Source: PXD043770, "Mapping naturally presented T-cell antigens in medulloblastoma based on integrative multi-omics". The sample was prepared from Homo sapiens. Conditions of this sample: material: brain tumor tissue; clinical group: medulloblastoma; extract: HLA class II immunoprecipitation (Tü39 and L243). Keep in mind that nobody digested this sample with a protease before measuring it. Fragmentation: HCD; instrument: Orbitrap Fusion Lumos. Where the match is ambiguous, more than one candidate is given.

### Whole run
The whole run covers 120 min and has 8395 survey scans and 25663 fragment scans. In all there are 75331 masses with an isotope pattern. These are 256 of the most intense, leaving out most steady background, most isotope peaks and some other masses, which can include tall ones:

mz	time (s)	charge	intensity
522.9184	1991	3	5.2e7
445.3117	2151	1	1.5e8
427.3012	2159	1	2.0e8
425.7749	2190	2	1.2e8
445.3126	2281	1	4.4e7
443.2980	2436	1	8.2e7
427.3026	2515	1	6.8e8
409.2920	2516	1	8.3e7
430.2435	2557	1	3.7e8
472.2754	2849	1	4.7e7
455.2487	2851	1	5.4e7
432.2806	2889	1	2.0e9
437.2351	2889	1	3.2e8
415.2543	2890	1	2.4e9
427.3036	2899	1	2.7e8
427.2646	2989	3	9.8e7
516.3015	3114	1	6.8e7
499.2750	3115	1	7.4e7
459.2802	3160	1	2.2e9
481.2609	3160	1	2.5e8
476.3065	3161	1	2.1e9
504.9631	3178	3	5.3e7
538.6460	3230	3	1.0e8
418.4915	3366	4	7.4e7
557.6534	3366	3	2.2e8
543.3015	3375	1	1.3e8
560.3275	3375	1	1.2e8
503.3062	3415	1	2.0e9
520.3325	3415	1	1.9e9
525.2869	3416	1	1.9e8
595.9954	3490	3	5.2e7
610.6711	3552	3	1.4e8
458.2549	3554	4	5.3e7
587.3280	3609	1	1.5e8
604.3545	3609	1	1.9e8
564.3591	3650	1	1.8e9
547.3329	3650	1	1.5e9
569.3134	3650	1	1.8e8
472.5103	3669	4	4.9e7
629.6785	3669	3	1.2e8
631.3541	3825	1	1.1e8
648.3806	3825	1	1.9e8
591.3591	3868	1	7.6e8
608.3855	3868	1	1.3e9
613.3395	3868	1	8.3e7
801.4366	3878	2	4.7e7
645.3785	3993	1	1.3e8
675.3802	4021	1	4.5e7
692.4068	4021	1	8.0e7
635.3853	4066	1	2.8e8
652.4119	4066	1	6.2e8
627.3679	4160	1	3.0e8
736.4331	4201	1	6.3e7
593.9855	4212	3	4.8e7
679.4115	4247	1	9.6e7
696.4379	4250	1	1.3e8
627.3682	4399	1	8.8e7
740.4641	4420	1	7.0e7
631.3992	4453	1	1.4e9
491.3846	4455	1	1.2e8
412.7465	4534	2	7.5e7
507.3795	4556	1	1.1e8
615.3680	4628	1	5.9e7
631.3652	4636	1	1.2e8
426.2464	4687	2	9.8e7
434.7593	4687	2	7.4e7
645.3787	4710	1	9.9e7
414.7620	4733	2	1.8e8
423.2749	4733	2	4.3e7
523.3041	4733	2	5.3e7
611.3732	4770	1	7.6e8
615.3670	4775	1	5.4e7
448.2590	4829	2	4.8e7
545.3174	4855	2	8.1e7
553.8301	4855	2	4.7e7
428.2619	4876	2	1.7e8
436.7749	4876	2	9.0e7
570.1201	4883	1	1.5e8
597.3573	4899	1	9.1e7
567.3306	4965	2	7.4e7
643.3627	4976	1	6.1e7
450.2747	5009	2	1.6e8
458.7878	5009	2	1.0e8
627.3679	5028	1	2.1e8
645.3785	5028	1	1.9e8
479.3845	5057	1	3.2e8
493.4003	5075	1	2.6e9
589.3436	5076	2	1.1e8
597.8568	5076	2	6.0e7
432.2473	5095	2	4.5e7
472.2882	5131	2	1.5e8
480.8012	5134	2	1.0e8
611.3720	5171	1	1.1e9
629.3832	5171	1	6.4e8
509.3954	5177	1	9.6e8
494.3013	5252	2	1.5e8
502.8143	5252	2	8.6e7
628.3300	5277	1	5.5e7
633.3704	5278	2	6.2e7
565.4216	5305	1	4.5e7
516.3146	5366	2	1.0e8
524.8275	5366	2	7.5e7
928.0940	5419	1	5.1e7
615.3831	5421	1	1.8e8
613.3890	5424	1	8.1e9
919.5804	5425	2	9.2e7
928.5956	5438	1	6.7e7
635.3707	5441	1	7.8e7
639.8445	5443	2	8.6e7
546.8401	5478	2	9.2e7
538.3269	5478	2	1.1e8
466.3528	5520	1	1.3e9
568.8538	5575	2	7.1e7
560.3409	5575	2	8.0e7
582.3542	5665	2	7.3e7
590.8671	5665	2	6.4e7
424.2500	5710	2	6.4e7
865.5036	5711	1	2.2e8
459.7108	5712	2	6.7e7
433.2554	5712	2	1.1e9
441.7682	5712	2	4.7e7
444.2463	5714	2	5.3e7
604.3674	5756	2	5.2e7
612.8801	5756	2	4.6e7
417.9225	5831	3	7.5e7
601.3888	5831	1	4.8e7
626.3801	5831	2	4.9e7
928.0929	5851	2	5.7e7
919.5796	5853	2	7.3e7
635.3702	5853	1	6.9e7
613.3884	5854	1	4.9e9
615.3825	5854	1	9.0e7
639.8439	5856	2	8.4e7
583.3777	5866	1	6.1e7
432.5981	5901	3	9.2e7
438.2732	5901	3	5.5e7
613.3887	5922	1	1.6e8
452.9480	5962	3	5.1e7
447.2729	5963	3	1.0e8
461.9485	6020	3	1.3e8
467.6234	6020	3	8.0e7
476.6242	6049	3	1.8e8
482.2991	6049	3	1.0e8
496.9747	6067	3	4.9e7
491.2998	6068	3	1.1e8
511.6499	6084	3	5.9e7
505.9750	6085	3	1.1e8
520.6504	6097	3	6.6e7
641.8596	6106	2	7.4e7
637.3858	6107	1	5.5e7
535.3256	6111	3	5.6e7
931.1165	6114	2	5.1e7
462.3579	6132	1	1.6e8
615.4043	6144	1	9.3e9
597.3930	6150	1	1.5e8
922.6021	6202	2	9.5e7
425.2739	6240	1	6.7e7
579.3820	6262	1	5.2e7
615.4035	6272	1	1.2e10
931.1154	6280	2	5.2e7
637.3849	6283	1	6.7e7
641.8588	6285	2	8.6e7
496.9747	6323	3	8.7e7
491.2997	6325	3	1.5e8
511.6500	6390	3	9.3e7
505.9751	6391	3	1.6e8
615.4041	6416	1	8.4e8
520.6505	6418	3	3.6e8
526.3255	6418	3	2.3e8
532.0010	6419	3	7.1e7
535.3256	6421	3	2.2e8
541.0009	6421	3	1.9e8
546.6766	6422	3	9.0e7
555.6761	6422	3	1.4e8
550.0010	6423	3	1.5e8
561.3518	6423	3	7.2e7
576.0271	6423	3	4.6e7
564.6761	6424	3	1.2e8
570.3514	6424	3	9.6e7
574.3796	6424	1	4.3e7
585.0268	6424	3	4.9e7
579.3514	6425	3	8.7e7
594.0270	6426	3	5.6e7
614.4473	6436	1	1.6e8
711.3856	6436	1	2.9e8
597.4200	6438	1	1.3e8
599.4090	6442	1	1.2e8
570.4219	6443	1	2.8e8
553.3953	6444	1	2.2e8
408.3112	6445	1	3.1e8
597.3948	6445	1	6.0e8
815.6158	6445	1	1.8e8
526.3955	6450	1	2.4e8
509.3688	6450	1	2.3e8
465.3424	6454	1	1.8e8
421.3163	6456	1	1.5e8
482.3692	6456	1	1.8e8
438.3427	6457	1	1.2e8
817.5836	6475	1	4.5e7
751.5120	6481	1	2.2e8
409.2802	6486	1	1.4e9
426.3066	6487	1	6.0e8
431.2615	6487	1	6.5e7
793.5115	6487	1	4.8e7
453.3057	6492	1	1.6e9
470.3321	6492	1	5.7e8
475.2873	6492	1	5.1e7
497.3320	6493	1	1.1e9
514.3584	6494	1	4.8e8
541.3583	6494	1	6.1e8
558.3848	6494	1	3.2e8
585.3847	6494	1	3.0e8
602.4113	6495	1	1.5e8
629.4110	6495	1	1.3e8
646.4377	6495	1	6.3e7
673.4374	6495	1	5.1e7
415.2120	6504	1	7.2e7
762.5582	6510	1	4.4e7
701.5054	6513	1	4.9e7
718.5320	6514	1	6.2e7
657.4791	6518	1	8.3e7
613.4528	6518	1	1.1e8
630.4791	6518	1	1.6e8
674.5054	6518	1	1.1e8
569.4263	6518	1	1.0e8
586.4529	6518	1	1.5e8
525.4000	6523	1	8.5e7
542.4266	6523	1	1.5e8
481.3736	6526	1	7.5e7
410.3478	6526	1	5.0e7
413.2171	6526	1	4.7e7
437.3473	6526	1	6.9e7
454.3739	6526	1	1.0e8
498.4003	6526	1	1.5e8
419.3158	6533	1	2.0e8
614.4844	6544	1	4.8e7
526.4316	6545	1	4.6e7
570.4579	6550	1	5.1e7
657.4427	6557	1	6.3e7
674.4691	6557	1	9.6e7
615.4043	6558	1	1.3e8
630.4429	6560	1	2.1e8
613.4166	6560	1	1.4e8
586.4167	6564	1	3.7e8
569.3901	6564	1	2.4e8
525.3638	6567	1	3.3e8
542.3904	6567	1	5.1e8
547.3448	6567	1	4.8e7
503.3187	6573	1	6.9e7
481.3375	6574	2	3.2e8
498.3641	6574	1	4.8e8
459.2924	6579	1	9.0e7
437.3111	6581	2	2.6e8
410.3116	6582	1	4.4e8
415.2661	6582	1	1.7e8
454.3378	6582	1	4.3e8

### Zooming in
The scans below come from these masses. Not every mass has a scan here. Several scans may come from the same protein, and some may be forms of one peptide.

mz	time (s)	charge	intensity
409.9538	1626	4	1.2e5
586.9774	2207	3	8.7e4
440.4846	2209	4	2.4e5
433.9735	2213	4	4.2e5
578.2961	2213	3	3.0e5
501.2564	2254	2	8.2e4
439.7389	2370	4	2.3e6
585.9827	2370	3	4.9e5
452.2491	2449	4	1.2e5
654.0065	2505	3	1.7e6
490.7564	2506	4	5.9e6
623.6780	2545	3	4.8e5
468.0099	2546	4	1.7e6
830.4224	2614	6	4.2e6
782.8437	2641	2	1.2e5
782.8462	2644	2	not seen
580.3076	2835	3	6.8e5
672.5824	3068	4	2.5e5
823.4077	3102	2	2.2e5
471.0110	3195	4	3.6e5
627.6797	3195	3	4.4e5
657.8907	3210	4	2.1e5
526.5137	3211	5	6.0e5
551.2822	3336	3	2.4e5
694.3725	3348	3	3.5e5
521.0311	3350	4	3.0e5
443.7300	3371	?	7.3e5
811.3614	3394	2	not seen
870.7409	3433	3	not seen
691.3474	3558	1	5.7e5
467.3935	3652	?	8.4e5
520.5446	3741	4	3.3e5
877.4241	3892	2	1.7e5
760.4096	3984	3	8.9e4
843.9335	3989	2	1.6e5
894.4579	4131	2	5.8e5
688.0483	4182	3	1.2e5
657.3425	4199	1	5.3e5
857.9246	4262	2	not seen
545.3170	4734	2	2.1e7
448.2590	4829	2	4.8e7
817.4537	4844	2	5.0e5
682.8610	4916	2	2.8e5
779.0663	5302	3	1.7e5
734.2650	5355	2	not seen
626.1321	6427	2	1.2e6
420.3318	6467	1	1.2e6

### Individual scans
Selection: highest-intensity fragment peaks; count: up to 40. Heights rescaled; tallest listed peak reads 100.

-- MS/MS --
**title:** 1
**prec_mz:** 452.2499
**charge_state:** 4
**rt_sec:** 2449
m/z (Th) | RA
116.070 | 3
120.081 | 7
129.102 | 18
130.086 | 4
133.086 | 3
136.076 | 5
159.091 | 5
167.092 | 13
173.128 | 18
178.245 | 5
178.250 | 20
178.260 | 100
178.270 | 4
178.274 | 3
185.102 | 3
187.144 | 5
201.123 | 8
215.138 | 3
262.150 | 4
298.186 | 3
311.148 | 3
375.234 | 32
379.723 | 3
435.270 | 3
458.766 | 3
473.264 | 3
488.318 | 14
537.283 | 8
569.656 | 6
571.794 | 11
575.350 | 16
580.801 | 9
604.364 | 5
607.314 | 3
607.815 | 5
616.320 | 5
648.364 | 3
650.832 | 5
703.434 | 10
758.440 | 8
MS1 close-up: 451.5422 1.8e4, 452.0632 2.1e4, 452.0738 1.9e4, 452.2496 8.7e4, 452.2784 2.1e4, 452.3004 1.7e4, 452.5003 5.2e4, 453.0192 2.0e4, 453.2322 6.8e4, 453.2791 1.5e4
Match: ITHRIHWESASLLRS
ID confidence: almost certain
From: Complement C3 (C3, P01024)
Marked peaks:
159.091 W immonium
187.144 a2
215.138 b2
262.150 y2
375.234 y3
379.723 b6^2
488.318 y4
537.283 b8^2
571.794 b9-18^2
575.350 y5
580.801 b9^2
607.314 b10-18^2
616.320 b10^2
650.832 b11-18^2
758.440 b6

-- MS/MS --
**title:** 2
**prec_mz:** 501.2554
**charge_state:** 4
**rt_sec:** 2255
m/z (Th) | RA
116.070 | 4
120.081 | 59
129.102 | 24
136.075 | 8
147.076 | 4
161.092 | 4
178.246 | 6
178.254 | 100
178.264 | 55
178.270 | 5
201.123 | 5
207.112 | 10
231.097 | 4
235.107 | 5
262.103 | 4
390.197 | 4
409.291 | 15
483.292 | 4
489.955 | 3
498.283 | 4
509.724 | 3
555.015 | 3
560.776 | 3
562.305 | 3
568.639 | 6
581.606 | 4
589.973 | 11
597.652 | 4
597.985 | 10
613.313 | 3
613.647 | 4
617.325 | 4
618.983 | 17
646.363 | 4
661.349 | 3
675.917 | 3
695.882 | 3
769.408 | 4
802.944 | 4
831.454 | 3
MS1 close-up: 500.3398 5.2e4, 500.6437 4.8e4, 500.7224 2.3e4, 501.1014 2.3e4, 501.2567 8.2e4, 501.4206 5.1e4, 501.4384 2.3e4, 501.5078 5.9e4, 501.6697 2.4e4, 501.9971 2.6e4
Match: FSTEFQRM[Oxidation]KTLQVKDQ
ID confidence: almost certain
From: Macrophage-expressed gene 1 protein (MPEG1, Q2M385)
Marked peaks:
120.081 F immonium
147.076 y1
207.112 a2
235.107 b2
262.103 y2
390.197 y3
589.973 y14^3
617.325 y5
618.983 y15^3
695.882 y11^2
769.408 y12^2
831.454 y7

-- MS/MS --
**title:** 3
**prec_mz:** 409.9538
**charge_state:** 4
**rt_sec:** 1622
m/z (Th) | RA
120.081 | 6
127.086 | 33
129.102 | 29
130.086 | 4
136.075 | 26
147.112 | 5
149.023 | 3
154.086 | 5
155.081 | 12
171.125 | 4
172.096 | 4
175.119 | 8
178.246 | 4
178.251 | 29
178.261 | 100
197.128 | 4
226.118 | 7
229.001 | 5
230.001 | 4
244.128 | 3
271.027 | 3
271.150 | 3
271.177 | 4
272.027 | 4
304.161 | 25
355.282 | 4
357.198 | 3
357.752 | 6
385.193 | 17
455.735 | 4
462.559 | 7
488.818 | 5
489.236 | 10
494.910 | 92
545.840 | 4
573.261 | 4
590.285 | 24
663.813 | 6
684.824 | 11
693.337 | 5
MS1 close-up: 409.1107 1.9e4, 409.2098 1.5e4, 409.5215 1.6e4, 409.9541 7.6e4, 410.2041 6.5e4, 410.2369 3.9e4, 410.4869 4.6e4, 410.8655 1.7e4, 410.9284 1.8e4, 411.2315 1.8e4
Match: GPPGAWEGRRPGDER
ID confidence: highly likely
From: pre-mRNA 3' end processing protein WDR33 (WDR33, Q9C0J8)
Marked peaks:
127.086 a2
155.081 b2
175.119 y1
226.118 PGA internal
304.161 y2
462.559 y12^3
494.910 y13^3
573.261 y5
684.824 y12-17^2
693.337 y12^2

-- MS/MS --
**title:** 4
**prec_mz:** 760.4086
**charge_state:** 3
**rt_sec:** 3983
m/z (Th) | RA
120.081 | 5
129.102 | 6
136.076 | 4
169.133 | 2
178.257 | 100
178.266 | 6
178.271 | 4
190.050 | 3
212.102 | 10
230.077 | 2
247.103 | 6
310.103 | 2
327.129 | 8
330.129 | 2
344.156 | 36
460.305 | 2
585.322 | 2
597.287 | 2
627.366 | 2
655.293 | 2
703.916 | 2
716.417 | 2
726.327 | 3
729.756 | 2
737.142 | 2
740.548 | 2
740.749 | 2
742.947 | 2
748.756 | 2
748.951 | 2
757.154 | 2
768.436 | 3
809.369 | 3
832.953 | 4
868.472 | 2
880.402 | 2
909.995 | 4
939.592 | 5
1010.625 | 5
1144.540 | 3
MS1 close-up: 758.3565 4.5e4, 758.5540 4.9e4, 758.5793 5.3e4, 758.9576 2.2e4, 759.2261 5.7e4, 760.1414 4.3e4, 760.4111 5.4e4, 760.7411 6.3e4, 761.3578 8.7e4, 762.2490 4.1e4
Match: [Acetyl]-ATLKEKLIAPVAEEEATVPNN
ID confidence: highly likely
From: L-lactate dehydrogenase B chain (LDHB, P07195)
Marked peaks:
230.077 y2-17
247.103 y2
327.129 y3-17
330.129 AEE internal
344.156 y3
585.322 b5
655.293 PVAEEE internal
703.916 b13^2
768.436 b14^2
832.953 b15^2
868.472 b16^2
909.995 b17-18^2
939.592 b8
1010.625 b9

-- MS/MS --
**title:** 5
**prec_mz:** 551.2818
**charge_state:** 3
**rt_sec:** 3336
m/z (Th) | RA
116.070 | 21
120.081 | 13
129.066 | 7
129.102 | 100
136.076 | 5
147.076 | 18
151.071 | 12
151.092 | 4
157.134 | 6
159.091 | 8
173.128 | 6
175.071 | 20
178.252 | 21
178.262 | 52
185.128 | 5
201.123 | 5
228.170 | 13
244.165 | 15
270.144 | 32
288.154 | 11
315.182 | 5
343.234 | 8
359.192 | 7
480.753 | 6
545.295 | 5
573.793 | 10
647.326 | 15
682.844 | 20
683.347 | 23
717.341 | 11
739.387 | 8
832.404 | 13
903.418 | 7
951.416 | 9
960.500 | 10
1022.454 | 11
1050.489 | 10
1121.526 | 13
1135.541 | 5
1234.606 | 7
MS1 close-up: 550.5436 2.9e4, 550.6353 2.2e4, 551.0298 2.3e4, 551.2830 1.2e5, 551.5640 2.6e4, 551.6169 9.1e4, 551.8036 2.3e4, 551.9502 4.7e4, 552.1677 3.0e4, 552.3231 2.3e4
Match: SSLAFWKTDASDVKP
ID confidence: almost certain
From: Beta-2-glycoprotein 1 (APOH, P02749)
Marked peaks:
116.070 y1
120.081 F immonium
147.076 a2
157.134 LA-28 internal
159.091 W immonium
173.128 SL-28 internal
175.071 b2
185.128 LA internal
201.123 SL internal
228.170 VK internal
244.165 y2
270.144 b3-18
288.154 b3
315.182 WK internal
343.234 y3
359.192 b4
480.753 y9^2
545.295 y5
573.793 y10^2
647.326 y11^2
682.844 y12^2
683.347 y12^2 isotope
739.387 y13^2
832.404 y8
960.500 y9

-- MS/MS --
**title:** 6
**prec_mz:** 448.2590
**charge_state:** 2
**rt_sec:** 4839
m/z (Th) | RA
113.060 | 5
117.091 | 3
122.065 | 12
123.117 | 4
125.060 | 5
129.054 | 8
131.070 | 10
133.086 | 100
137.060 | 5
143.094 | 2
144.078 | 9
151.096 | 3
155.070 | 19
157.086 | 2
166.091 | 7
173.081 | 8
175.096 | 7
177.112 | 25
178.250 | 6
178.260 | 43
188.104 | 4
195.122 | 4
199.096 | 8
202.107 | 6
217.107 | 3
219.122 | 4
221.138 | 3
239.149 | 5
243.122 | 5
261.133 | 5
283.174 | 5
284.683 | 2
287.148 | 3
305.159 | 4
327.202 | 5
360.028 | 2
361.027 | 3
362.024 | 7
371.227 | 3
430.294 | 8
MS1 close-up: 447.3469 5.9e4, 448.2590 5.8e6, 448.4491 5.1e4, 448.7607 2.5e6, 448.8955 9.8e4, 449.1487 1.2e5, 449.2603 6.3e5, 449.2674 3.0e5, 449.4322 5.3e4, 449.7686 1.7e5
Match: none found

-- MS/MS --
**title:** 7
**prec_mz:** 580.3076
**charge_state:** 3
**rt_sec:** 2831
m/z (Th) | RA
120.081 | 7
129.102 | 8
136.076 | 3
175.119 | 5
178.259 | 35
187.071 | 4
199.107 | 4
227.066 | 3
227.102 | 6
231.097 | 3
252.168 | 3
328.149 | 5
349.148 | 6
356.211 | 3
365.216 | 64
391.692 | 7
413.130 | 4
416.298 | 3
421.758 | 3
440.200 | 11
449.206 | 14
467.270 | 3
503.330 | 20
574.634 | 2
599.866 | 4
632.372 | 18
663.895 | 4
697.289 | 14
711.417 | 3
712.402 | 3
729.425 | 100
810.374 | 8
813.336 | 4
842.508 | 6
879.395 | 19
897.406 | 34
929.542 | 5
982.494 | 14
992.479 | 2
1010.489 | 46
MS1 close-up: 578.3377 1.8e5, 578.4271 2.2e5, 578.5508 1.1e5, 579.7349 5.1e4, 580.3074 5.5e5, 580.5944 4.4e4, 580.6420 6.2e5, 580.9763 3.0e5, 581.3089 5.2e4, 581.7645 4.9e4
Match: [Gln->pyro-Glu]-QDGEQRISLPESLKR
ID confidence: almost certain
From: Complement C3 (C3, P01024)
Marked peaks:
175.119 y1
187.071 GE internal
199.107 PE-28 internal
227.066 b2
227.102 PE internal
252.168 y4^2
349.148 b6^2
356.211 y6-18^2
365.216 y6^2
413.130 b4
416.298 y3
421.758 y7^2
440.200 b8-18^2
449.206 b8^2
503.330 y4
574.634 precursor-17^3
599.866 y10^2
632.372 y5
663.895 y11^2
697.289 b6
711.417 y6-18
712.402 y6-17
729.425 y6
810.374 b7
842.508 y7
879.395 b8-18
897.406 b8
929.542 y8
982.494 a9
992.479 b9-18
1010.489 b9

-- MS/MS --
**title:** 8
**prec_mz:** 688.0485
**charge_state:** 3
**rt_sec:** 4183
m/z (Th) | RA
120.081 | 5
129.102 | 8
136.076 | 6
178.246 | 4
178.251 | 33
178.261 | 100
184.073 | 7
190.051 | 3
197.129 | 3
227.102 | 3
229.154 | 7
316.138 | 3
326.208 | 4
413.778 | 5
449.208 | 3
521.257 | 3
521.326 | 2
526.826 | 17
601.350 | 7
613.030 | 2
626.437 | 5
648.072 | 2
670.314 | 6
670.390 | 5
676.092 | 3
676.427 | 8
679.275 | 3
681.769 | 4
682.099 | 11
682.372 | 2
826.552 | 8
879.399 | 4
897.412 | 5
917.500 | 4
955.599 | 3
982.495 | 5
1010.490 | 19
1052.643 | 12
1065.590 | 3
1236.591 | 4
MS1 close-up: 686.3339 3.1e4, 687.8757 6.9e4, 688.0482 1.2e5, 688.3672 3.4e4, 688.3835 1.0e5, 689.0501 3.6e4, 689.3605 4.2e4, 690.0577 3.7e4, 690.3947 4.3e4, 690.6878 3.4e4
Compared with scan 7, this peptide measures about 323.22 Da heavier. Recurring here: that scan's b8, b8^2 and b9. Shifted by that mass, divided by the ion's charge: that scan's y4 to 826.552 (y7 here), y4^2 to 413.778 (y7^2 here), y5 to 955.599 (y8 here), y6 to 1052.643 (y9 here), y6^2 to 526.826 (y9^2 here).
Match: [Gln->pyro-Glu]-QDGEQRISLPESLKRIPI
ID confidence: highly likely
From: Complement C3 (C3, P01024)
Marked peaks:
229.154 y2
413.778 y7^2
449.208 b8^2
526.826 y9^2
626.437 y5
679.275 b6-18
682.372 precursor-17^3
826.552 y7
879.399 b8-18
897.412 b8
917.500 b16^2
955.599 y8
982.495 a9
1010.490 b9
1052.643 y9
1236.591 b11

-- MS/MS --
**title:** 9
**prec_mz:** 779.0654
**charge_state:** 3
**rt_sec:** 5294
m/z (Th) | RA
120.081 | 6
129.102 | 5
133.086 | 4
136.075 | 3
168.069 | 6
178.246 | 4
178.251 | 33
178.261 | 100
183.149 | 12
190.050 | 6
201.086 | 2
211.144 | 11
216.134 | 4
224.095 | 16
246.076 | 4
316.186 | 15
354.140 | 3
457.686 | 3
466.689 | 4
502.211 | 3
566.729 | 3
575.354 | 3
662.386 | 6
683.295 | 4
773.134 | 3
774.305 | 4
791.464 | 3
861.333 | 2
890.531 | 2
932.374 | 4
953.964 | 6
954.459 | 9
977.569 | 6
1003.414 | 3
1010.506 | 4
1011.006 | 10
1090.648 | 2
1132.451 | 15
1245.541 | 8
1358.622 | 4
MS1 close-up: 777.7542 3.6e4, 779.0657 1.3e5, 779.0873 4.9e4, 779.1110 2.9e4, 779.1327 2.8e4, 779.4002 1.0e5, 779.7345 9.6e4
Match: SHESADFSAAELISVSKFLPIS
ID confidence: almost certain
From: Scavenger receptor cysteine-rich type 1 protein M130 (CD163, Q86VB7)
Marked peaks:
120.081 F immonium
316.186 y3
354.140 b3
457.686 b9-18^2
466.689 b9^2
502.211 b10^2
566.729 b11^2
774.305 b7
791.464 y7
861.333 b8
890.531 y8
932.374 b9
953.964 b18^2
954.459 b18^2 isotope
977.569 y9
1003.414 b10
1010.506 b19^2
1011.006 b19^2 isotope
1090.648 y10
1132.451 b11
1245.541 b12
1358.622 b13

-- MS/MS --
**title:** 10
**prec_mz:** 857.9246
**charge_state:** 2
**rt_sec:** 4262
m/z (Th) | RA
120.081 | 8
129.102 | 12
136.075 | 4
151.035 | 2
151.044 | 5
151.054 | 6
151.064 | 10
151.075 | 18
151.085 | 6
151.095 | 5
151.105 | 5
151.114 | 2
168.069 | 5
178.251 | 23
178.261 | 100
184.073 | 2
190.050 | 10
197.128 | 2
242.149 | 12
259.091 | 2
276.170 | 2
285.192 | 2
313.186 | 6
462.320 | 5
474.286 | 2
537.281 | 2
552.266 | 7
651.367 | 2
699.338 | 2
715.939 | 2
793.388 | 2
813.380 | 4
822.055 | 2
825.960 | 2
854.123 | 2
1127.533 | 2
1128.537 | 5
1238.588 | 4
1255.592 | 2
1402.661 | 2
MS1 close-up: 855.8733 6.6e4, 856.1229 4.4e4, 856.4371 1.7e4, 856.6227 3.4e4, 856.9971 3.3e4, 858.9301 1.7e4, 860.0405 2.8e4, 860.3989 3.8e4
Match: AGLAFQNTVNFKFEE
ID confidence: almost certain
From: Macrophage-expressed gene 1 protein (MPEG1, Q2M385)
Marked peaks:
120.081 F immonium
242.149 b3
259.091 y2-18
285.192 a4
313.186 b4
552.266 y4
699.338 y5
813.380 y6
1127.533 y9
1255.592 y10
1402.661 y11

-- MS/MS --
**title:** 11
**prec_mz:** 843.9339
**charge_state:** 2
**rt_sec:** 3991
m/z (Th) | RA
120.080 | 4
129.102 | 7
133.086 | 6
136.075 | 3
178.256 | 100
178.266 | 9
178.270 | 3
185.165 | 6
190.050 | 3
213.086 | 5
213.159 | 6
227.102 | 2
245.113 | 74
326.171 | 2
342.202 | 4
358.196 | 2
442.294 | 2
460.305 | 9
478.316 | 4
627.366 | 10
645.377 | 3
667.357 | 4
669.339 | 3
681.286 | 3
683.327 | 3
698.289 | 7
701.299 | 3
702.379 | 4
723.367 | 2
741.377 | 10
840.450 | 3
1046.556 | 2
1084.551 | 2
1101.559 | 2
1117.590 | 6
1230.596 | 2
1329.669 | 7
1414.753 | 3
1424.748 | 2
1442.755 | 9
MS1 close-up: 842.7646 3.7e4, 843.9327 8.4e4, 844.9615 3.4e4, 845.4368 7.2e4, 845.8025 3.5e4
Match: VLEFNVKTDAPDLPE
ID confidence: almost certain
From: Complement C5 (C5, P01031)
Marked peaks:
120.080 F immonium
185.165 a2
213.159 b2
227.102 y2-18
245.113 y2
326.171 PDL internal
342.202 b3
358.196 y3
702.379 b6
1046.556 b9
1084.551 y10
1117.590 b10
1329.669 b12
1414.753 a13
1424.748 b13-18
1442.755 b13

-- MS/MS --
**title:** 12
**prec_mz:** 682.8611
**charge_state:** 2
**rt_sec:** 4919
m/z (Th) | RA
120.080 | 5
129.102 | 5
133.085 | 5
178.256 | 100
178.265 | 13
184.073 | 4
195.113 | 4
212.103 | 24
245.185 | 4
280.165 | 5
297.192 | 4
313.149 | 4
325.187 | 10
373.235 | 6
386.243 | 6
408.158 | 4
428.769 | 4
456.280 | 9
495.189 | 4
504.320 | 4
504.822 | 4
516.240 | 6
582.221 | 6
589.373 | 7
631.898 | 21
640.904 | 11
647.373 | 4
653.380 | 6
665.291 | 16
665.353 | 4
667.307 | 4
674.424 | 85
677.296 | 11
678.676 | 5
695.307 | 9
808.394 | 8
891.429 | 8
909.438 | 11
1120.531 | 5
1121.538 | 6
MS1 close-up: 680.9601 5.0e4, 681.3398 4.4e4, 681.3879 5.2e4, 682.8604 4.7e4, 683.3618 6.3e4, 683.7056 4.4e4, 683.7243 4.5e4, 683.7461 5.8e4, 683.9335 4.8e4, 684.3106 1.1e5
Match: SPM[Oxidation]YSIITPNIL
ID confidence: almost certain
From: Complement C3 (C3, P01024)
Marked peaks:
245.185 y2
456.280 y4
495.189 b4
582.221 b5
653.380 y6-17
667.307 a6
677.296 b6-18
695.307 b6
808.394 b7
891.429 b8-18
909.438 b8
1120.531 b10
1121.538 b10 isotope

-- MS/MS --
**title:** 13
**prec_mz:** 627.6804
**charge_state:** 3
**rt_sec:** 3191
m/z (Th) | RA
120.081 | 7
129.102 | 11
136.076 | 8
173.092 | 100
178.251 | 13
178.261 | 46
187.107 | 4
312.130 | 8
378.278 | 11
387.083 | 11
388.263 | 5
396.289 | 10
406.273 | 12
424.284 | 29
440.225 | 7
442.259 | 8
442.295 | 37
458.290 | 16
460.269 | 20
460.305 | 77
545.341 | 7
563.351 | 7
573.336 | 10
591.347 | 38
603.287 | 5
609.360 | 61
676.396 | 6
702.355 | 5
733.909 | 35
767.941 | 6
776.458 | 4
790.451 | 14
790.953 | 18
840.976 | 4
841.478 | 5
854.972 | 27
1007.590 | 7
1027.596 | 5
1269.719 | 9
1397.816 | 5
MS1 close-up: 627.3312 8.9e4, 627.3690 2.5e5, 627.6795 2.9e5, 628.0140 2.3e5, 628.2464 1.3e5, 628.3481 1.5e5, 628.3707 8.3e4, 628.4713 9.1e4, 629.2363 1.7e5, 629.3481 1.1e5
Match: SSHKYVPRAILVDLEPG
ID confidence: almost certain
From: Tubulin beta-3 chain (TUBB3, Q13509)
Marked peaks:
136.076 Y immonium
173.092 y2
312.130 b3
440.225 b4
603.287 b5
676.396 b12^2
702.355 b6
733.909 b13^2
790.451 b14^2
790.953 b14^2 isotope
854.972 b15^2

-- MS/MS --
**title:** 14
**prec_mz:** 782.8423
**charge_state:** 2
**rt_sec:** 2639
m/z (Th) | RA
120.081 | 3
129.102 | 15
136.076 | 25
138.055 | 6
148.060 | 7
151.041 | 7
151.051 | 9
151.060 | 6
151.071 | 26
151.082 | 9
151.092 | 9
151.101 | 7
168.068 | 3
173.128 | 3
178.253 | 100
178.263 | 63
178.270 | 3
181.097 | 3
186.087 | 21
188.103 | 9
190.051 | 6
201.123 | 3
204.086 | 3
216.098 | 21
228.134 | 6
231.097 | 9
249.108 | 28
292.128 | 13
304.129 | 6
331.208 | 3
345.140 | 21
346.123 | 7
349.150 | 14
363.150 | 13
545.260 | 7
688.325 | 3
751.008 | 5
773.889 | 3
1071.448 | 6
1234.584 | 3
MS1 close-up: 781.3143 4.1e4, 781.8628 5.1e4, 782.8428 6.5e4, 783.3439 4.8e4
Match: ANYQSSTSYSINTE
ID confidence: highly likely
From: Macrophage-expressed gene 1 protein (MPEG1, Q2M385)
Marked peaks:
136.076 Y immonium
148.060 y1
186.087 b2
231.097 y2-18
249.108 y2
345.140 y3-18
346.123 y3-17
349.150 b3
363.150 y3
545.260 y5-18

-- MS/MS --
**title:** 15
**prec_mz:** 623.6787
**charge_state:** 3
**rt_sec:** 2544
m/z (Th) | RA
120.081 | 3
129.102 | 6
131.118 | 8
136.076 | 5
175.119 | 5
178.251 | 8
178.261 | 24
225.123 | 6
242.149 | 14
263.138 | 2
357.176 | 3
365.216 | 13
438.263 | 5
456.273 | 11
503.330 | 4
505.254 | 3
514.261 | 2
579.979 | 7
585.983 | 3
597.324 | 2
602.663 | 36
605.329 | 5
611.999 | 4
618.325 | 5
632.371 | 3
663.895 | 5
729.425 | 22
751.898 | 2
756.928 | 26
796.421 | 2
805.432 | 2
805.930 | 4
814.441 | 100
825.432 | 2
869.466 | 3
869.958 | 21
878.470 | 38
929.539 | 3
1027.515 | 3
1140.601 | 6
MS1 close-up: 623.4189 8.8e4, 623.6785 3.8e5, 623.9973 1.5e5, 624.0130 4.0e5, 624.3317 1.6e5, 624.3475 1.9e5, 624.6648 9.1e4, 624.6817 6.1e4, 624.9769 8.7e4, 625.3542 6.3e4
Compared with scan 7, this peptide measures about 130.11 Da heavier. The peaks in common include that scan's y1, y4, y5, y6, y6^2, y8 and y11^2. Shifted by that mass, divided by the ion's charge: scan 7's b2 to 357.176 (b3 here), b8 to 1027.515 (b9 here), b8^2 to 514.261 (b9^2 here), b9 to 1140.601 (b10 here).
Match: IQDGEQRISLPESLKR
ID confidence: almost certain
From: Complement C3 (C3, P01024)
Marked peaks:
175.119 y1
225.123 b2-17
242.149 b2
357.176 b3
365.216 y6^2
456.273 y8-18^2
503.330 y4
505.254 b9-18^2
514.261 b9^2
585.983 y15^3
632.371 y5
663.895 y11^2
729.425 y6
756.928 y13^2
805.432 y14-18^2
805.930 y14-17^2
814.441 y14^2
869.466 y15-18^2
869.958 y15-17^2
878.470 y15^2
929.539 y8
1027.515 b9
1140.601 b10

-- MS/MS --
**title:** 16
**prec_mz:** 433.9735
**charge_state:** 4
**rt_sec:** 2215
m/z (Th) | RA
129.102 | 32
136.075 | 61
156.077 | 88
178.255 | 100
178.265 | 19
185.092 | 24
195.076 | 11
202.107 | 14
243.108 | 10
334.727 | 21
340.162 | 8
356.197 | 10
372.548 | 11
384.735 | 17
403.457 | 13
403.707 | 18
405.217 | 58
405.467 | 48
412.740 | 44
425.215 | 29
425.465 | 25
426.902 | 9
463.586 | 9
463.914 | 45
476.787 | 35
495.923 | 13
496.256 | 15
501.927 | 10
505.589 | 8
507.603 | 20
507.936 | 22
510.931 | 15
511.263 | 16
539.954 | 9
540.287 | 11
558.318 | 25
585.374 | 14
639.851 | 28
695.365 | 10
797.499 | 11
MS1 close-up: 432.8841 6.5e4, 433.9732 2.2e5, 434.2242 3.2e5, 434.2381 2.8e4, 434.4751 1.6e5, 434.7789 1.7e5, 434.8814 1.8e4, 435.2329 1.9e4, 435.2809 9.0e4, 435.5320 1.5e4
Match: DPNQYYKIRSQAIH
ID confidence: almost certain
From: Lysine--tRNA ligase (KARS1, Q15046)
Marked peaks:
136.075 Y immonium
156.077 y1
185.092 a2
195.076 b2-18
340.162 PNQ internal
356.197 y6^2
372.548 y9^3
405.217 y13^4
405.467 y13^4 isotope
412.740 y7^2
426.902 y10^3
476.787 y8^2
507.603 y12^3
507.936 y12^3 isotope
539.954 y13^3
540.287 y13^3 isotope
558.318 y9^2
639.851 y10^2
695.365 y11-17^2

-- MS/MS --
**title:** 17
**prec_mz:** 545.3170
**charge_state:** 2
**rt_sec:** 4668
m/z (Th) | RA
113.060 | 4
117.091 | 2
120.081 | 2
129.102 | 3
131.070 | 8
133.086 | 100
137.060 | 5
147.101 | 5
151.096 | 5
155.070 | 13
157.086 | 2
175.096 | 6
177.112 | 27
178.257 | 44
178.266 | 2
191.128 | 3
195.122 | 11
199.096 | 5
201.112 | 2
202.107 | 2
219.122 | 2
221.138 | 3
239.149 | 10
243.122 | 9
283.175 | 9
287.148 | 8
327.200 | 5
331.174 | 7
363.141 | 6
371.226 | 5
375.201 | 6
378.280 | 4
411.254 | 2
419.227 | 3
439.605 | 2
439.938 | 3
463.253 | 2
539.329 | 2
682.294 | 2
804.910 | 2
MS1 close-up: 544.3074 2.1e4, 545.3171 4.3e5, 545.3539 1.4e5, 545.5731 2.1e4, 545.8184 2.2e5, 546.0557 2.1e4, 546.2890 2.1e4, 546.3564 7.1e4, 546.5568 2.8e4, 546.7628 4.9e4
Match: unknown

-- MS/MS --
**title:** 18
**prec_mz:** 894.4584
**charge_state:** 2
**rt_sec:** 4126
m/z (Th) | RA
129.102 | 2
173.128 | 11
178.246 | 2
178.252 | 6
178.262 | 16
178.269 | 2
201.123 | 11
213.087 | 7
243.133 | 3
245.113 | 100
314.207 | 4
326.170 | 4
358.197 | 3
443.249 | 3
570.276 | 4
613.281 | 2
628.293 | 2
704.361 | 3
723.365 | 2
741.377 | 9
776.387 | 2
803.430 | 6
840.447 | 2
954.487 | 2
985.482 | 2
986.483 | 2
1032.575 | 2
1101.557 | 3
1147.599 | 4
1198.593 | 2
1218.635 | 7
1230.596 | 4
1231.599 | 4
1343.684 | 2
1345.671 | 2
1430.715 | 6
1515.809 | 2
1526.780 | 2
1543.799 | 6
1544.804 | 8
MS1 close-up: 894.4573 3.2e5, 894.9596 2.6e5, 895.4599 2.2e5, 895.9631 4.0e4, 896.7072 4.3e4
Relative to scan 11, this peptide measures about 101.05 Da heavier. The peaks in common include that scan's y2 and y3. Shifted by that mass: scan 11's b2 to 314.207 (b3 here), b3 to 443.249 (b4 here), b6 to 803.430 (b7 here), b9 to 1147.599 (b10 here), b10 to 1218.635 (b11 here).
Match: TVLEFNVKTDAPDLPE
ID confidence: almost certain
From: Complement C5 (C5, P01031)
Marked peaks:
173.128 a2
201.123 b2
213.087 PD internal
243.133 LE internal
245.113 y2
314.207 b3
326.170 PDL internal
358.197 y3
443.249 b4
570.276 y5
704.361 b6
803.430 b7
985.482 y9
986.483 y9 isotope
1032.575 b9
1147.599 b10
1198.593 y11
1218.635 b11
1345.671 y12
1430.715 b13
1515.809 a14
1526.780 b14-17
1543.799 b14
1544.804 b14 isotope

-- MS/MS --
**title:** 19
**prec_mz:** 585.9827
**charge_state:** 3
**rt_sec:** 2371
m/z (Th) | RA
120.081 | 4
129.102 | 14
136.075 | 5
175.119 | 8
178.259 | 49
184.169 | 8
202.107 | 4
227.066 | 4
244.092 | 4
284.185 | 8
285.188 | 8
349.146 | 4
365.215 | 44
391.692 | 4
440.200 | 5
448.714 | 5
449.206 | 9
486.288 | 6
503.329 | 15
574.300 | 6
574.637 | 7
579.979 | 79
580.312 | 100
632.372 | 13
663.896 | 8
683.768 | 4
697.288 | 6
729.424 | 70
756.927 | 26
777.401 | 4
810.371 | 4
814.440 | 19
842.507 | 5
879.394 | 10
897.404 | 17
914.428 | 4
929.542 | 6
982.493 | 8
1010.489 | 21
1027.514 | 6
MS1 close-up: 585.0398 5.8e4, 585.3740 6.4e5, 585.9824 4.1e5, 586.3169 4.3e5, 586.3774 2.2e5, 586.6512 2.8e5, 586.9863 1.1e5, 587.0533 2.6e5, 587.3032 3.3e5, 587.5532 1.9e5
Relative to scan 7, the neutral mass is about 17.03 Da heavier. Recurring here: that scan's y1, y4, y5, y6, y6^2, y7, y8 and y11^2. Shifted by that mass: scan 7's b2 to 244.092, b8 to 914.428, b9 to 1027.514.
Match: QDGEQRISLPESLKR
ID confidence: almost certain
From: Complement C3 (C3, P01024)
Marked peaks:
175.119 y1
227.066 b2-17
244.092 b2
349.146 b6-17^2
365.215 y6^2
448.714 b8-18^2
449.206 b8-17^2
503.329 y4
579.979 precursor-18^3
580.312 precursor-17^3
632.372 y5
663.896 y11^2
697.288 b6-17
729.424 y6
756.927 y13^2
810.371 b7-17
814.440 y14^2
842.507 y7
897.404 b8-17
914.428 b8
929.542 y8
1010.489 b9-17
1027.514 b9

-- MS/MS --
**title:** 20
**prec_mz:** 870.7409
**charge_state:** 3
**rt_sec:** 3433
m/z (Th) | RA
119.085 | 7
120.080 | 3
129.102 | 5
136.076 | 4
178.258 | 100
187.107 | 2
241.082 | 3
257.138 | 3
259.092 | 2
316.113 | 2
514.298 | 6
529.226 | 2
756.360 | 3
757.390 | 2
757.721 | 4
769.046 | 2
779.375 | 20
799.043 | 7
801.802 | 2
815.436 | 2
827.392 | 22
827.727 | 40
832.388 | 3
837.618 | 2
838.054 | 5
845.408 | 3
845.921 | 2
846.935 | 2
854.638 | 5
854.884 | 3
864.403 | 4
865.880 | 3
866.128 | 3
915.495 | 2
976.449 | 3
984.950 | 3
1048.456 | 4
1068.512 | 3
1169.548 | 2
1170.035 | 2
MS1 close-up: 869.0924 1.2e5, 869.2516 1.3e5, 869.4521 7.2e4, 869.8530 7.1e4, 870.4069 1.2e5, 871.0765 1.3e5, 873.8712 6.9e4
Match: unidentified

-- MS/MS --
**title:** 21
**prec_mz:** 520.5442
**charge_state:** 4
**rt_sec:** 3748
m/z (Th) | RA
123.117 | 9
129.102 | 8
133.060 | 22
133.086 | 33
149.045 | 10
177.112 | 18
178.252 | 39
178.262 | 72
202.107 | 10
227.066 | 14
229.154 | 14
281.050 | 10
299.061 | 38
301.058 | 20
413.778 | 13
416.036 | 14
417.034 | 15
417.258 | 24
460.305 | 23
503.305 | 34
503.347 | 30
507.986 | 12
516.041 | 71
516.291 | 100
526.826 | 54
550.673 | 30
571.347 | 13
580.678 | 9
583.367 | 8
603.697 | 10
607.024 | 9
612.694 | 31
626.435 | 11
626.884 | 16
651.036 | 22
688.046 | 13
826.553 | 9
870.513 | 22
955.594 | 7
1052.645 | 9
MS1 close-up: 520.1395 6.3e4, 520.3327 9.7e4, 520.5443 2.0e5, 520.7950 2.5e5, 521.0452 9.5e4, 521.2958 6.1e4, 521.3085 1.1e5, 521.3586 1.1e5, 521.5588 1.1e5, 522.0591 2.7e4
Against scan 8, this peptide measures about 17.02 Da heavier. Shared peaks include that scan's y2, y5, y7, y7^2, y8, y9 and y9^2.
Match: QDGEQRISLPESLKRIPI
ID confidence: almost certain
From: Complement C3 (C3, P01024)
Marked peaks:
227.066 b2-17
229.154 y2
413.778 y7^2
507.986 y13^3
516.041 precursor-18^4
516.291 precursor-17^4
526.826 y9^2
550.673 y14^3
583.367 y10^2
612.694 y16^3
626.435 y5
626.884 y11^2
651.036 y17^3
826.553 y7
955.594 y8
1052.645 y9

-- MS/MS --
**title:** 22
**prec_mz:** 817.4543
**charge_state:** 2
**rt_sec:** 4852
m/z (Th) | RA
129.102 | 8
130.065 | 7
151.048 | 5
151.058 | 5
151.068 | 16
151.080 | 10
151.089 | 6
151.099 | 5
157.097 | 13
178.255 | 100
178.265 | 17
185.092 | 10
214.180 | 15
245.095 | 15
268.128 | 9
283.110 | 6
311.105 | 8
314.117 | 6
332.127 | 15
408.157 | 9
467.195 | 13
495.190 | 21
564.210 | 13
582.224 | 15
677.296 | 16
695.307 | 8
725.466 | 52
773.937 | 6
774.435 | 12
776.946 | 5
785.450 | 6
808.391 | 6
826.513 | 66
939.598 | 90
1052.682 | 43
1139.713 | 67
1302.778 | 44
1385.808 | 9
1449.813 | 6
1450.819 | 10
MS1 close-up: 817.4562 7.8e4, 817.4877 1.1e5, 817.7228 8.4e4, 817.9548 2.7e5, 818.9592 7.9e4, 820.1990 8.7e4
Compared with scan 12, the neutral mass is about 269.19 Da heavier. Recurring here: scan 12's b4, b5, b6 and b7. Moved by the same mass: scan 12's y4 to 725.466 (y6 here).
Match: SPM[Oxidation]YSIITPNILRL
ID confidence: almost certain
From: Complement C3 (C3, P01024)
Marked peaks:
157.097 a2
185.092 b2
245.095 PM[Oxidation] internal
268.128 b3-64
283.110 M[Oxidation]Y-28 internal
311.105 M[Oxidation]Y internal
314.117 b3-18
332.127 b3
408.157 PM[Oxidation]Y internal
467.195 a4
495.190 b4
564.210 b5-18
582.224 b5
677.296 b6-18
695.307 b6
725.466 y6
773.937 y13^2
774.435 y13^2 isotope
785.450 precursor-64^2
808.391 b7
826.513 y7
939.598 y8
1052.682 y9
1139.713 y10
1302.778 y11
1385.808 y12-64
1449.813 y12
1450.819 y12 isotope

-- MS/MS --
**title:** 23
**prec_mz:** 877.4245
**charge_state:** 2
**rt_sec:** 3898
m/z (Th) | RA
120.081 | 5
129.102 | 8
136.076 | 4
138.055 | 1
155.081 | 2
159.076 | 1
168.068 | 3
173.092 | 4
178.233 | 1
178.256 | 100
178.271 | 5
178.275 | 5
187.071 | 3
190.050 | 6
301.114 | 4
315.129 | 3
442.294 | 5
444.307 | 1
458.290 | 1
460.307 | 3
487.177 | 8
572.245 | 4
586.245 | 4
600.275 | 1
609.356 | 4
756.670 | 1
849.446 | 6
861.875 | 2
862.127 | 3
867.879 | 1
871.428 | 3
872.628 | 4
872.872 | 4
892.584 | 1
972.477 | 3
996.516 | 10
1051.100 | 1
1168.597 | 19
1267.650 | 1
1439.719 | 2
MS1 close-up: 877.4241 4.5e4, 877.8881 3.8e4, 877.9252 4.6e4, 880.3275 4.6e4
Match: DAQGDVPVTVTVHDFPG
ID confidence: almost certain
From: Complement C3 (C3, P01024)
Marked peaks:
120.081 F immonium
155.081 y2-18
159.076 a2
173.092 y2
187.071 b2
301.114 QGD internal
315.129 b3
487.177 b5
572.245 y5
586.245 b6
871.428 y8
972.477 y9
1168.597 y11
1439.719 y14

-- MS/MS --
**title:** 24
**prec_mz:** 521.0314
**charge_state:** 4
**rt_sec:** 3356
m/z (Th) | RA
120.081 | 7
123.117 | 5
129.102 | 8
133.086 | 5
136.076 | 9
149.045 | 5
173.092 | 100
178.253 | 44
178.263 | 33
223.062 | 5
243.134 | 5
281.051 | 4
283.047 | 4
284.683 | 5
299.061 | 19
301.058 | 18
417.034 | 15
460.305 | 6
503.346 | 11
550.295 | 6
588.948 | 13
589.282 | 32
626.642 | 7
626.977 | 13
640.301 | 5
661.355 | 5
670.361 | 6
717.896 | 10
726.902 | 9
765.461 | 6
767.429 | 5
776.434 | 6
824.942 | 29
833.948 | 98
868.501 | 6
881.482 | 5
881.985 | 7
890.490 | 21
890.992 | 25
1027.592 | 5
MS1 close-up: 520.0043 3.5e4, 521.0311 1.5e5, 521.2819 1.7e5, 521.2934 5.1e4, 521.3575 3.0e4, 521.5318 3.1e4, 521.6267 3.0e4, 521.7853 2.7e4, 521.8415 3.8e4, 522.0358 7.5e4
Relative to scan 13, the neutral mass is about 200.08 Da heavier. The peaks in common include that scan's y2. Shifted by that mass, divided by the ion's charge: that scan's b4 to 640.301 (b6 here), b12^2 to 776.434 (b14^2 here), b13^2 to 833.948 (b15^2 here), b14^2 to 890.490 (b16^2 here).
Match: EASSHKYVPRAILVDLEPG
ID confidence: highly likely
From: Tubulin beta-3 chain (TUBB3, Q13509)
Marked peaks:
136.076 Y immonium
173.092 y2
243.134 LE internal
640.301 b6
661.355 b12-18^2
670.361 b12^2
717.896 b13-18^2
726.902 b13^2
767.429 b14-18^2
776.434 b14^2
824.942 b15-18^2
833.948 b15^2
881.482 b16-18^2
881.985 b16-17^2
890.490 b16^2
890.992 b16^2 isotope

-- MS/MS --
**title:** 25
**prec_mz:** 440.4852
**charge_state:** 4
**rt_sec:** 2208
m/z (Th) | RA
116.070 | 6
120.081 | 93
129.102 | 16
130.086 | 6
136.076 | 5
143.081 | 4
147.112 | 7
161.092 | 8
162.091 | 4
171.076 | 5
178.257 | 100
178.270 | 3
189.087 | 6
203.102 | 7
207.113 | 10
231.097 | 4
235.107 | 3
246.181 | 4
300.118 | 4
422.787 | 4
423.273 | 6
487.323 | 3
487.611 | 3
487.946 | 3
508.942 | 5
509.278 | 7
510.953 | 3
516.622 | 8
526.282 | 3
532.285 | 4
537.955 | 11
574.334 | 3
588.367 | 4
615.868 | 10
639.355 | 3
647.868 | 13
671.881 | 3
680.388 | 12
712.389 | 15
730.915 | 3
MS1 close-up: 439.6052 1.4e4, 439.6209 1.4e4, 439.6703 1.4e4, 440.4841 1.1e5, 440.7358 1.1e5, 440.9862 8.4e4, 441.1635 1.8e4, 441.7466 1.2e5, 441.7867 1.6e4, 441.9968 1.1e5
Relative to scan 2, the neutral mass is about 243.08 Da lighter. The peaks in common include scan 2's b2. Moved by the same mass, divided by the ion's charge: scan 2's y3 to 147.112 (y1 here), y7 to 588.367 (y5 here), y11^2 to 574.334 (y9^2 here), y12^2 to 647.868 (y10^2 here), y14^3 to 508.942 (y12^3 here).
Match: FSTEFQRM[Oxidation]KTLQVK
ID confidence: almost certain
From: Macrophage-expressed gene 1 protein (MPEG1, Q2M385)
Marked peaks:
120.081 F immonium
129.102 y1-18
130.086 y1-17
147.112 y1
161.092 ST-28 internal
171.076 ST-18 internal
189.087 ST internal
203.102 TE-28 internal
207.113 a2
231.097 TE internal
235.107 b2
246.181 y2
487.323 y4
508.942 y12^3
509.278 y12^3 isotope
537.955 y13^3
574.334 y9^2
588.367 y5
615.868 y10-64^2
639.355 y10-17^2
647.868 y10^2
680.388 y11-64^2
712.389 y11^2

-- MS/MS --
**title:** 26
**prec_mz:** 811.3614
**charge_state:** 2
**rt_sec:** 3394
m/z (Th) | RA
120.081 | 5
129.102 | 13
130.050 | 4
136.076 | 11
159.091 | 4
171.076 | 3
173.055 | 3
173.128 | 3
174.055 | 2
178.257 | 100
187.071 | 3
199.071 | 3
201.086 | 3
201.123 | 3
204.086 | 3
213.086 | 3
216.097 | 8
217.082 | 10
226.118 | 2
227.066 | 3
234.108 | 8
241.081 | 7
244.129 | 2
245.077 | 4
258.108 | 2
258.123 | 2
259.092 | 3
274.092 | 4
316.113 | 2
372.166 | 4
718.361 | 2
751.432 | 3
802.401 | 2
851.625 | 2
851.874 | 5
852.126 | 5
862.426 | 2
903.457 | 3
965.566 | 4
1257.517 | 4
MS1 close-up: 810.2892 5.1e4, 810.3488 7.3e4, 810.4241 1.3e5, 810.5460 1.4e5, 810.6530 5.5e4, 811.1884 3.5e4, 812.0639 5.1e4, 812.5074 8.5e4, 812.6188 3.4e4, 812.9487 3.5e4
Match: WANYQSSTSYSINT
ID confidence: about even
From: Macrophage-expressed gene 1 protein (MPEG1, Q2M385), if the peptide is right
Marked peaks:
136.076 Y immonium
159.091 W immonium
216.097 y2-18
217.082 y2-17
234.108 y2
258.123 b2
372.166 b3
1257.517 b11-18

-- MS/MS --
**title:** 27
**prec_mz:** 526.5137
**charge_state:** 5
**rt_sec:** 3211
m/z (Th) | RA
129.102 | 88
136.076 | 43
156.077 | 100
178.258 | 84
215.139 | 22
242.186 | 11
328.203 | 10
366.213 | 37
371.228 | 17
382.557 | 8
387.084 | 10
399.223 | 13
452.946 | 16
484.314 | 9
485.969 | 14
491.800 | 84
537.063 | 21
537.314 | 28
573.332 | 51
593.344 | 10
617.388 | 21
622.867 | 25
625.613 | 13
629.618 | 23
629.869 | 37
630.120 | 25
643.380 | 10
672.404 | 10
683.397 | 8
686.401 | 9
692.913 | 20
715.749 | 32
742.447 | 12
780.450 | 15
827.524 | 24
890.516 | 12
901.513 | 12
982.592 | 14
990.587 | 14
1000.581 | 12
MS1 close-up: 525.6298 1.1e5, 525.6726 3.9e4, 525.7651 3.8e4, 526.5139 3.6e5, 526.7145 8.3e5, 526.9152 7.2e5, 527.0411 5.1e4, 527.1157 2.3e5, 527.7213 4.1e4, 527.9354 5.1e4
Match: IKELPGVKKYEVVYPIRLHPLH
ID confidence: highly likely
From: Disintegrin and metalloproteinase domain-containing protein 28 (ADAM28, Q9UKQ2)
Marked peaks:
136.076 Y immonium
156.077 y1
242.186 b2
328.203 y8^3
366.213 y3
371.228 b3
382.557 y9^3
484.314 b4
491.800 y8^2
573.332 y9^2
617.388 PIRLH internal
622.867 y10^2
643.380 b11^2
672.404 y11^2
683.397 y17^3
692.913 b12^2
715.749 y18^3
742.447 b13^2
982.592 y8

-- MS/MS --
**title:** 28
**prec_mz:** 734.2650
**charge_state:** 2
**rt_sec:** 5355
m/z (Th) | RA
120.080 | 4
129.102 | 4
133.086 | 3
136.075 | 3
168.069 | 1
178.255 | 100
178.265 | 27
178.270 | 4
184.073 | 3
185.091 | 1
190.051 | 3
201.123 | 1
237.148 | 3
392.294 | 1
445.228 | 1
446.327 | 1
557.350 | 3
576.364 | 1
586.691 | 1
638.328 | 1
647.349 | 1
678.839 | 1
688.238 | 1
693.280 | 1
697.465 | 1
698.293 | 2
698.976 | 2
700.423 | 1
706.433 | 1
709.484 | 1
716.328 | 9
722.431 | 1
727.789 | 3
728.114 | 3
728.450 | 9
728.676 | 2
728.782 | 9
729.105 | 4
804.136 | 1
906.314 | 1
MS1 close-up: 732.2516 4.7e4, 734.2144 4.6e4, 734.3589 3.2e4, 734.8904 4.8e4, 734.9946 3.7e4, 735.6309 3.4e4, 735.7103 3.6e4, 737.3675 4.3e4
Match: unknown

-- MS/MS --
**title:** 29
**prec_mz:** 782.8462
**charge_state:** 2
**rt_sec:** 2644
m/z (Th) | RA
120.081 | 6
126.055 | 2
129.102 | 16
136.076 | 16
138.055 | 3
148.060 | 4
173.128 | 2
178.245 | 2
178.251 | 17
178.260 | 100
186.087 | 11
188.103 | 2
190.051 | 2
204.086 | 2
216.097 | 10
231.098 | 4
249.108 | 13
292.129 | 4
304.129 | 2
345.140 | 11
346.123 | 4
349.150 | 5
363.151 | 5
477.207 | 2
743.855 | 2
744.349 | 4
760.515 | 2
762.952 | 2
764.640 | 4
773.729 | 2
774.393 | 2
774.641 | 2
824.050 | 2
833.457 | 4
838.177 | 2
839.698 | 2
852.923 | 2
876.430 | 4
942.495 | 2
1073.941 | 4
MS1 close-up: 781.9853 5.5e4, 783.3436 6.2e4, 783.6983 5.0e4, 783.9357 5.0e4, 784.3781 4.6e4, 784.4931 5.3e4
The same precursor as scan 14 and at about the same time. Recurring here: scan 14's b2, b3, y1, y2 and y3.
Match: ANYQSSTSYSINTE
ID confidence: highly likely
From: Macrophage-expressed gene 1 protein (MPEG1, Q2M385)
Marked peaks:
136.076 Y immonium
148.060 y1
186.087 b2
231.098 y2-18
249.108 y2
345.140 y3-18
346.123 y3-17
349.150 b3
363.151 y3
477.207 b4

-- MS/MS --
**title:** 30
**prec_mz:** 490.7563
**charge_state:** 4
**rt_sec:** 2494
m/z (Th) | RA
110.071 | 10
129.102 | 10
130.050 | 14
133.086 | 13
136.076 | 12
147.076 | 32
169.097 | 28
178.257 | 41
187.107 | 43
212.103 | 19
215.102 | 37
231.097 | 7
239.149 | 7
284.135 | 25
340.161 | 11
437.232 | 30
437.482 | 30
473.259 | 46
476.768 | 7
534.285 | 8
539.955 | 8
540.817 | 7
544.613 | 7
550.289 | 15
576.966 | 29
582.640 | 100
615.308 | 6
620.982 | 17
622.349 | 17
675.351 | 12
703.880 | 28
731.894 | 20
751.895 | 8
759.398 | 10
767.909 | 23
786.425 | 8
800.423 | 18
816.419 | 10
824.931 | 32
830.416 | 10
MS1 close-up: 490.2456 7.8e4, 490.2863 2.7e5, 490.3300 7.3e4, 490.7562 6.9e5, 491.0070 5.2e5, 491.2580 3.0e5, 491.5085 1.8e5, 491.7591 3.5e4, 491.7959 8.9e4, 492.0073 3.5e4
Match: VDPNQYYKIRSQAIHQ
ID confidence: almost certain
From: Lysine--tRNA ligase (KARS1, Q15046)
Marked peaks:
110.071 H immonium
130.050 y1-17
136.076 Y immonium
147.076 y1
187.107 a2
212.103 PN internal
215.102 b2
284.135 y2
340.161 PNQ internal
437.232 y14^4
437.482 y14^4 isotope
476.768 y8^2
540.817 y9^2
550.289 y13^3
582.640 y14^3
620.982 y15^3
622.349 y10^2
703.880 y11^2
759.398 y12-17^2
767.909 y12^2
816.419 y13-17^2
824.931 y13^2

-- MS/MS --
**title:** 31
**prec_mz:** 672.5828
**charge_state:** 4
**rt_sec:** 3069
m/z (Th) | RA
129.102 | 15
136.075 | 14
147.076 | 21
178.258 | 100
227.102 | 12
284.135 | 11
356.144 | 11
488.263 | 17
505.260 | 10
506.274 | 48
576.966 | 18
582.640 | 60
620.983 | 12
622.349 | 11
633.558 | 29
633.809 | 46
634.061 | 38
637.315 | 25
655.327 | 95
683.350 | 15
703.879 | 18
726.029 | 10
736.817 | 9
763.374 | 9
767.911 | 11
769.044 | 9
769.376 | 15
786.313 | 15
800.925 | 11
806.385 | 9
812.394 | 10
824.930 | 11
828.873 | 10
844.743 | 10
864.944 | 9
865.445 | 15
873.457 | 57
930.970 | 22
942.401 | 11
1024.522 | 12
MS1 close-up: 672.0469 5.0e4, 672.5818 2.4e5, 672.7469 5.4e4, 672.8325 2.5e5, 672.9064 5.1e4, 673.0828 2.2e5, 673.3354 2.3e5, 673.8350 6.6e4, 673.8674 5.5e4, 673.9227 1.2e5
Relative to scan 30, this peptide measures about 727.31 Da heavier. Shared peaks include scan 30's y1, y2, y10^2, y11^2, y12^2, y13^2, y14^3 and y15^3. Shifted by that mass: that scan's b2 to 942.401 (b9 here).
Match: VGPEEESVDPNQYYKIRSQAIHQ
ID confidence: almost certain
From: Lysine--tRNA ligase (KARS1, Q15046)
Marked peaks:
129.102 a2
136.075 Y immonium
147.076 y1
284.135 y2
356.144 PEE internal
582.640 y14^3
620.983 y15^3
622.349 y10^2
633.558 y21^4
633.809 y21^4 isotope
634.061 y21^4 2nd isotope
683.350 y6
703.879 y11^2
726.029 y18^3
767.911 y12^2
769.044 y19^3
769.376 y19^3 isotope
824.930 y13^2
864.944 y14-17^2
865.445 y14-17^2 isotope
873.457 y14^2
930.970 y15^2
942.401 b9

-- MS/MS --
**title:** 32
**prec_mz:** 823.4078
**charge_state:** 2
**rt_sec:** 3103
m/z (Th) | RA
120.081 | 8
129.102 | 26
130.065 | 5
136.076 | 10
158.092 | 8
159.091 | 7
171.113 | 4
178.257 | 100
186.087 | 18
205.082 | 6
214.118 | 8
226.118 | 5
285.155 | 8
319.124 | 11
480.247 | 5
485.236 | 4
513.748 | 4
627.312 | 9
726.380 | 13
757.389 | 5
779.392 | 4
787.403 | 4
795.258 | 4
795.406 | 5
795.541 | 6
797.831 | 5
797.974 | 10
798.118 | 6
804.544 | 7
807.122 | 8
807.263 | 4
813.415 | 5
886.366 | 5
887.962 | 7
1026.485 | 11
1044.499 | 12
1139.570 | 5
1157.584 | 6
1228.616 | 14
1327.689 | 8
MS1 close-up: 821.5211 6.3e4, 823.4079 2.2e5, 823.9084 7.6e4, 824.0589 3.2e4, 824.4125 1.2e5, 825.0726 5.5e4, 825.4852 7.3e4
Match: TSKYFVSSGSIAVNAD
ID confidence: almost certain
From: ATP synthase F(1) complex subunit delta, mitochondrial (ATP5F1D, P30049)
Marked peaks:
120.081 F immonium
136.076 Y immonium
205.082 y2
285.155 AVN internal
319.124 y3
480.247 b4
513.748 b10-18^2
627.312 b5
726.380 b6
795.406 b7-18
813.415 b7
1026.485 b10-18
1044.499 b10
1139.570 b11-18
1157.584 b11
1228.616 b12
1327.689 b13

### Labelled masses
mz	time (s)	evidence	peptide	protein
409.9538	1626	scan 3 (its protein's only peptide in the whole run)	GPPGAWEGRRPGDER	WDR33 (rests on one peptide)
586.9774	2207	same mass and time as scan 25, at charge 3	FSTEFQRM[Oxidation]KTLQVK	MPEG1
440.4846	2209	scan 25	FSTEFQRM[Oxidation]KTLQVK	MPEG1
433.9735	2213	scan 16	DPNQYYKIRSQAIH	KARS1
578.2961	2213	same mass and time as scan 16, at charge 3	DPNQYYKIRSQAIH	KARS1
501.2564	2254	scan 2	FSTEFQRM[Oxidation]KTLQVKDQ	MPEG1
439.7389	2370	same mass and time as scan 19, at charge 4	QDGEQRISLPESLKR	C3
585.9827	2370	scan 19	QDGEQRISLPESLKR	C3
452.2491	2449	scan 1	ITHRIHWESASLLRS	C3
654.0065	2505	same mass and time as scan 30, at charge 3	VDPNQYYKIRSQAIHQ	KARS1
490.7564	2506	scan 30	VDPNQYYKIRSQAIHQ	KARS1
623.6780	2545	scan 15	IQDGEQRISLPESLKR	C3
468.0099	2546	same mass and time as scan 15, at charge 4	IQDGEQRISLPESLKR	C3
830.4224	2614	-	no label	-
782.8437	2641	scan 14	ANYQSSTSYSINTE	MPEG1
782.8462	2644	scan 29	ANYQSSTSYSINTE	MPEG1
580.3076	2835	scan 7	[Gln->pyro-Glu]-QDGEQRISLPESLKR	C3
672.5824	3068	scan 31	VGPEEESVDPNQYYKIRSQAIHQ	KARS1
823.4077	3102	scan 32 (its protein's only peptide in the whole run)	TSKYFVSSGSIAVNAD	ATP5F1D (rests on one peptide)
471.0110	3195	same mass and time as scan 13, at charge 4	SSHKYVPRAILVDLEPG	TUBB3
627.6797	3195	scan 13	SSHKYVPRAILVDLEPG	TUBB3
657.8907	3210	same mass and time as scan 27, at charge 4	IKELPGVKKYEVVYPIRLHPLH	ADAM28
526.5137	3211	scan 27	IKELPGVKKYEVVYPIRLHPLH	ADAM28
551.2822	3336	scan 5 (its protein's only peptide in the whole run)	SSLAFWKTDASDVKP	APOH (rests on one peptide)
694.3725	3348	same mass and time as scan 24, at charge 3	EASSHKYVPRAILVDLEPG	TUBB3
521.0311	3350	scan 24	EASSHKYVPRAILVDLEPG	TUBB3
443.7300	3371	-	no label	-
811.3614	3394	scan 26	WANYQSSTSYSINT (uncertain)	MPEG1, if the peptide is right
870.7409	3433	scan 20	no label	-
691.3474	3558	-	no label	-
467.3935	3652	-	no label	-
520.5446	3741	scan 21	QDGEQRISLPESLKRIPI	C3
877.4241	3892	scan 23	DAQGDVPVTVTVHDFPG	C3
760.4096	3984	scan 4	[Acetyl]-ATLKEKLIAPVAEEEATVPNN	LDHB
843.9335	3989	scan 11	VLEFNVKTDAPDLPE	C5
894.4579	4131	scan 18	TVLEFNVKTDAPDLPE	C5
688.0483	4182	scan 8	[Gln->pyro-Glu]-QDGEQRISLPESLKRIPI	C3
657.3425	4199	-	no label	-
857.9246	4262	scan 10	AGLAFQNTVNFKFEE	MPEG1
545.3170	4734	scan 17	probably a PEG-type polymer or detergent, one of a series 44.026 Da apart in neutral mass	-
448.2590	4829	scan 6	probably a PEG-type polymer or detergent, one of a series 44.026 Da apart in neutral mass	-
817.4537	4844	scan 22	SPM[Oxidation]YSIITPNILRL	C3
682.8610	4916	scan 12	SPM[Oxidation]YSIITPNIL	C3
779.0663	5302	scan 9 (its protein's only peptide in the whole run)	SHESADFSAAELISVSKFLPIS	CD163 (rests on one peptide)
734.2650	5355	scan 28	no label	-
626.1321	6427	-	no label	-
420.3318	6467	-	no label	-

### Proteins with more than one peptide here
- Scans 1, 7, 8, 12, 15, 19, 21, 22 and 23: 7 peptides of Complement C3 (C3, P01024). These scans cover residues 23-36, 48-64, 275-293 and 1307-1321 of its 1663 residues.
- Scans 2, 10, 14, 25 and 29: 4 peptides of Macrophage-expressed gene 1 protein (MPEG1, Q2M385). These scans cover residues 105-118, 129-144 and 240-254 of its 716 residues. Scan 26 may belong here too.
- Scans 11 and 18: 2 peptides of Complement C5 (C5, P01031). These scans cover residues 429-444 of its 1676 residues.
- Scans 13 and 24: 2 peptides of Tubulin beta-3 chain (TUBB3, Q13509). These scans cover residues 53-71 of its 450 residues.
- Scans 16, 30 and 31: 3 peptides of Lysine--tRNA ligase (KARS1, Q15046). These scans cover residues 64-86 of its 597 residues.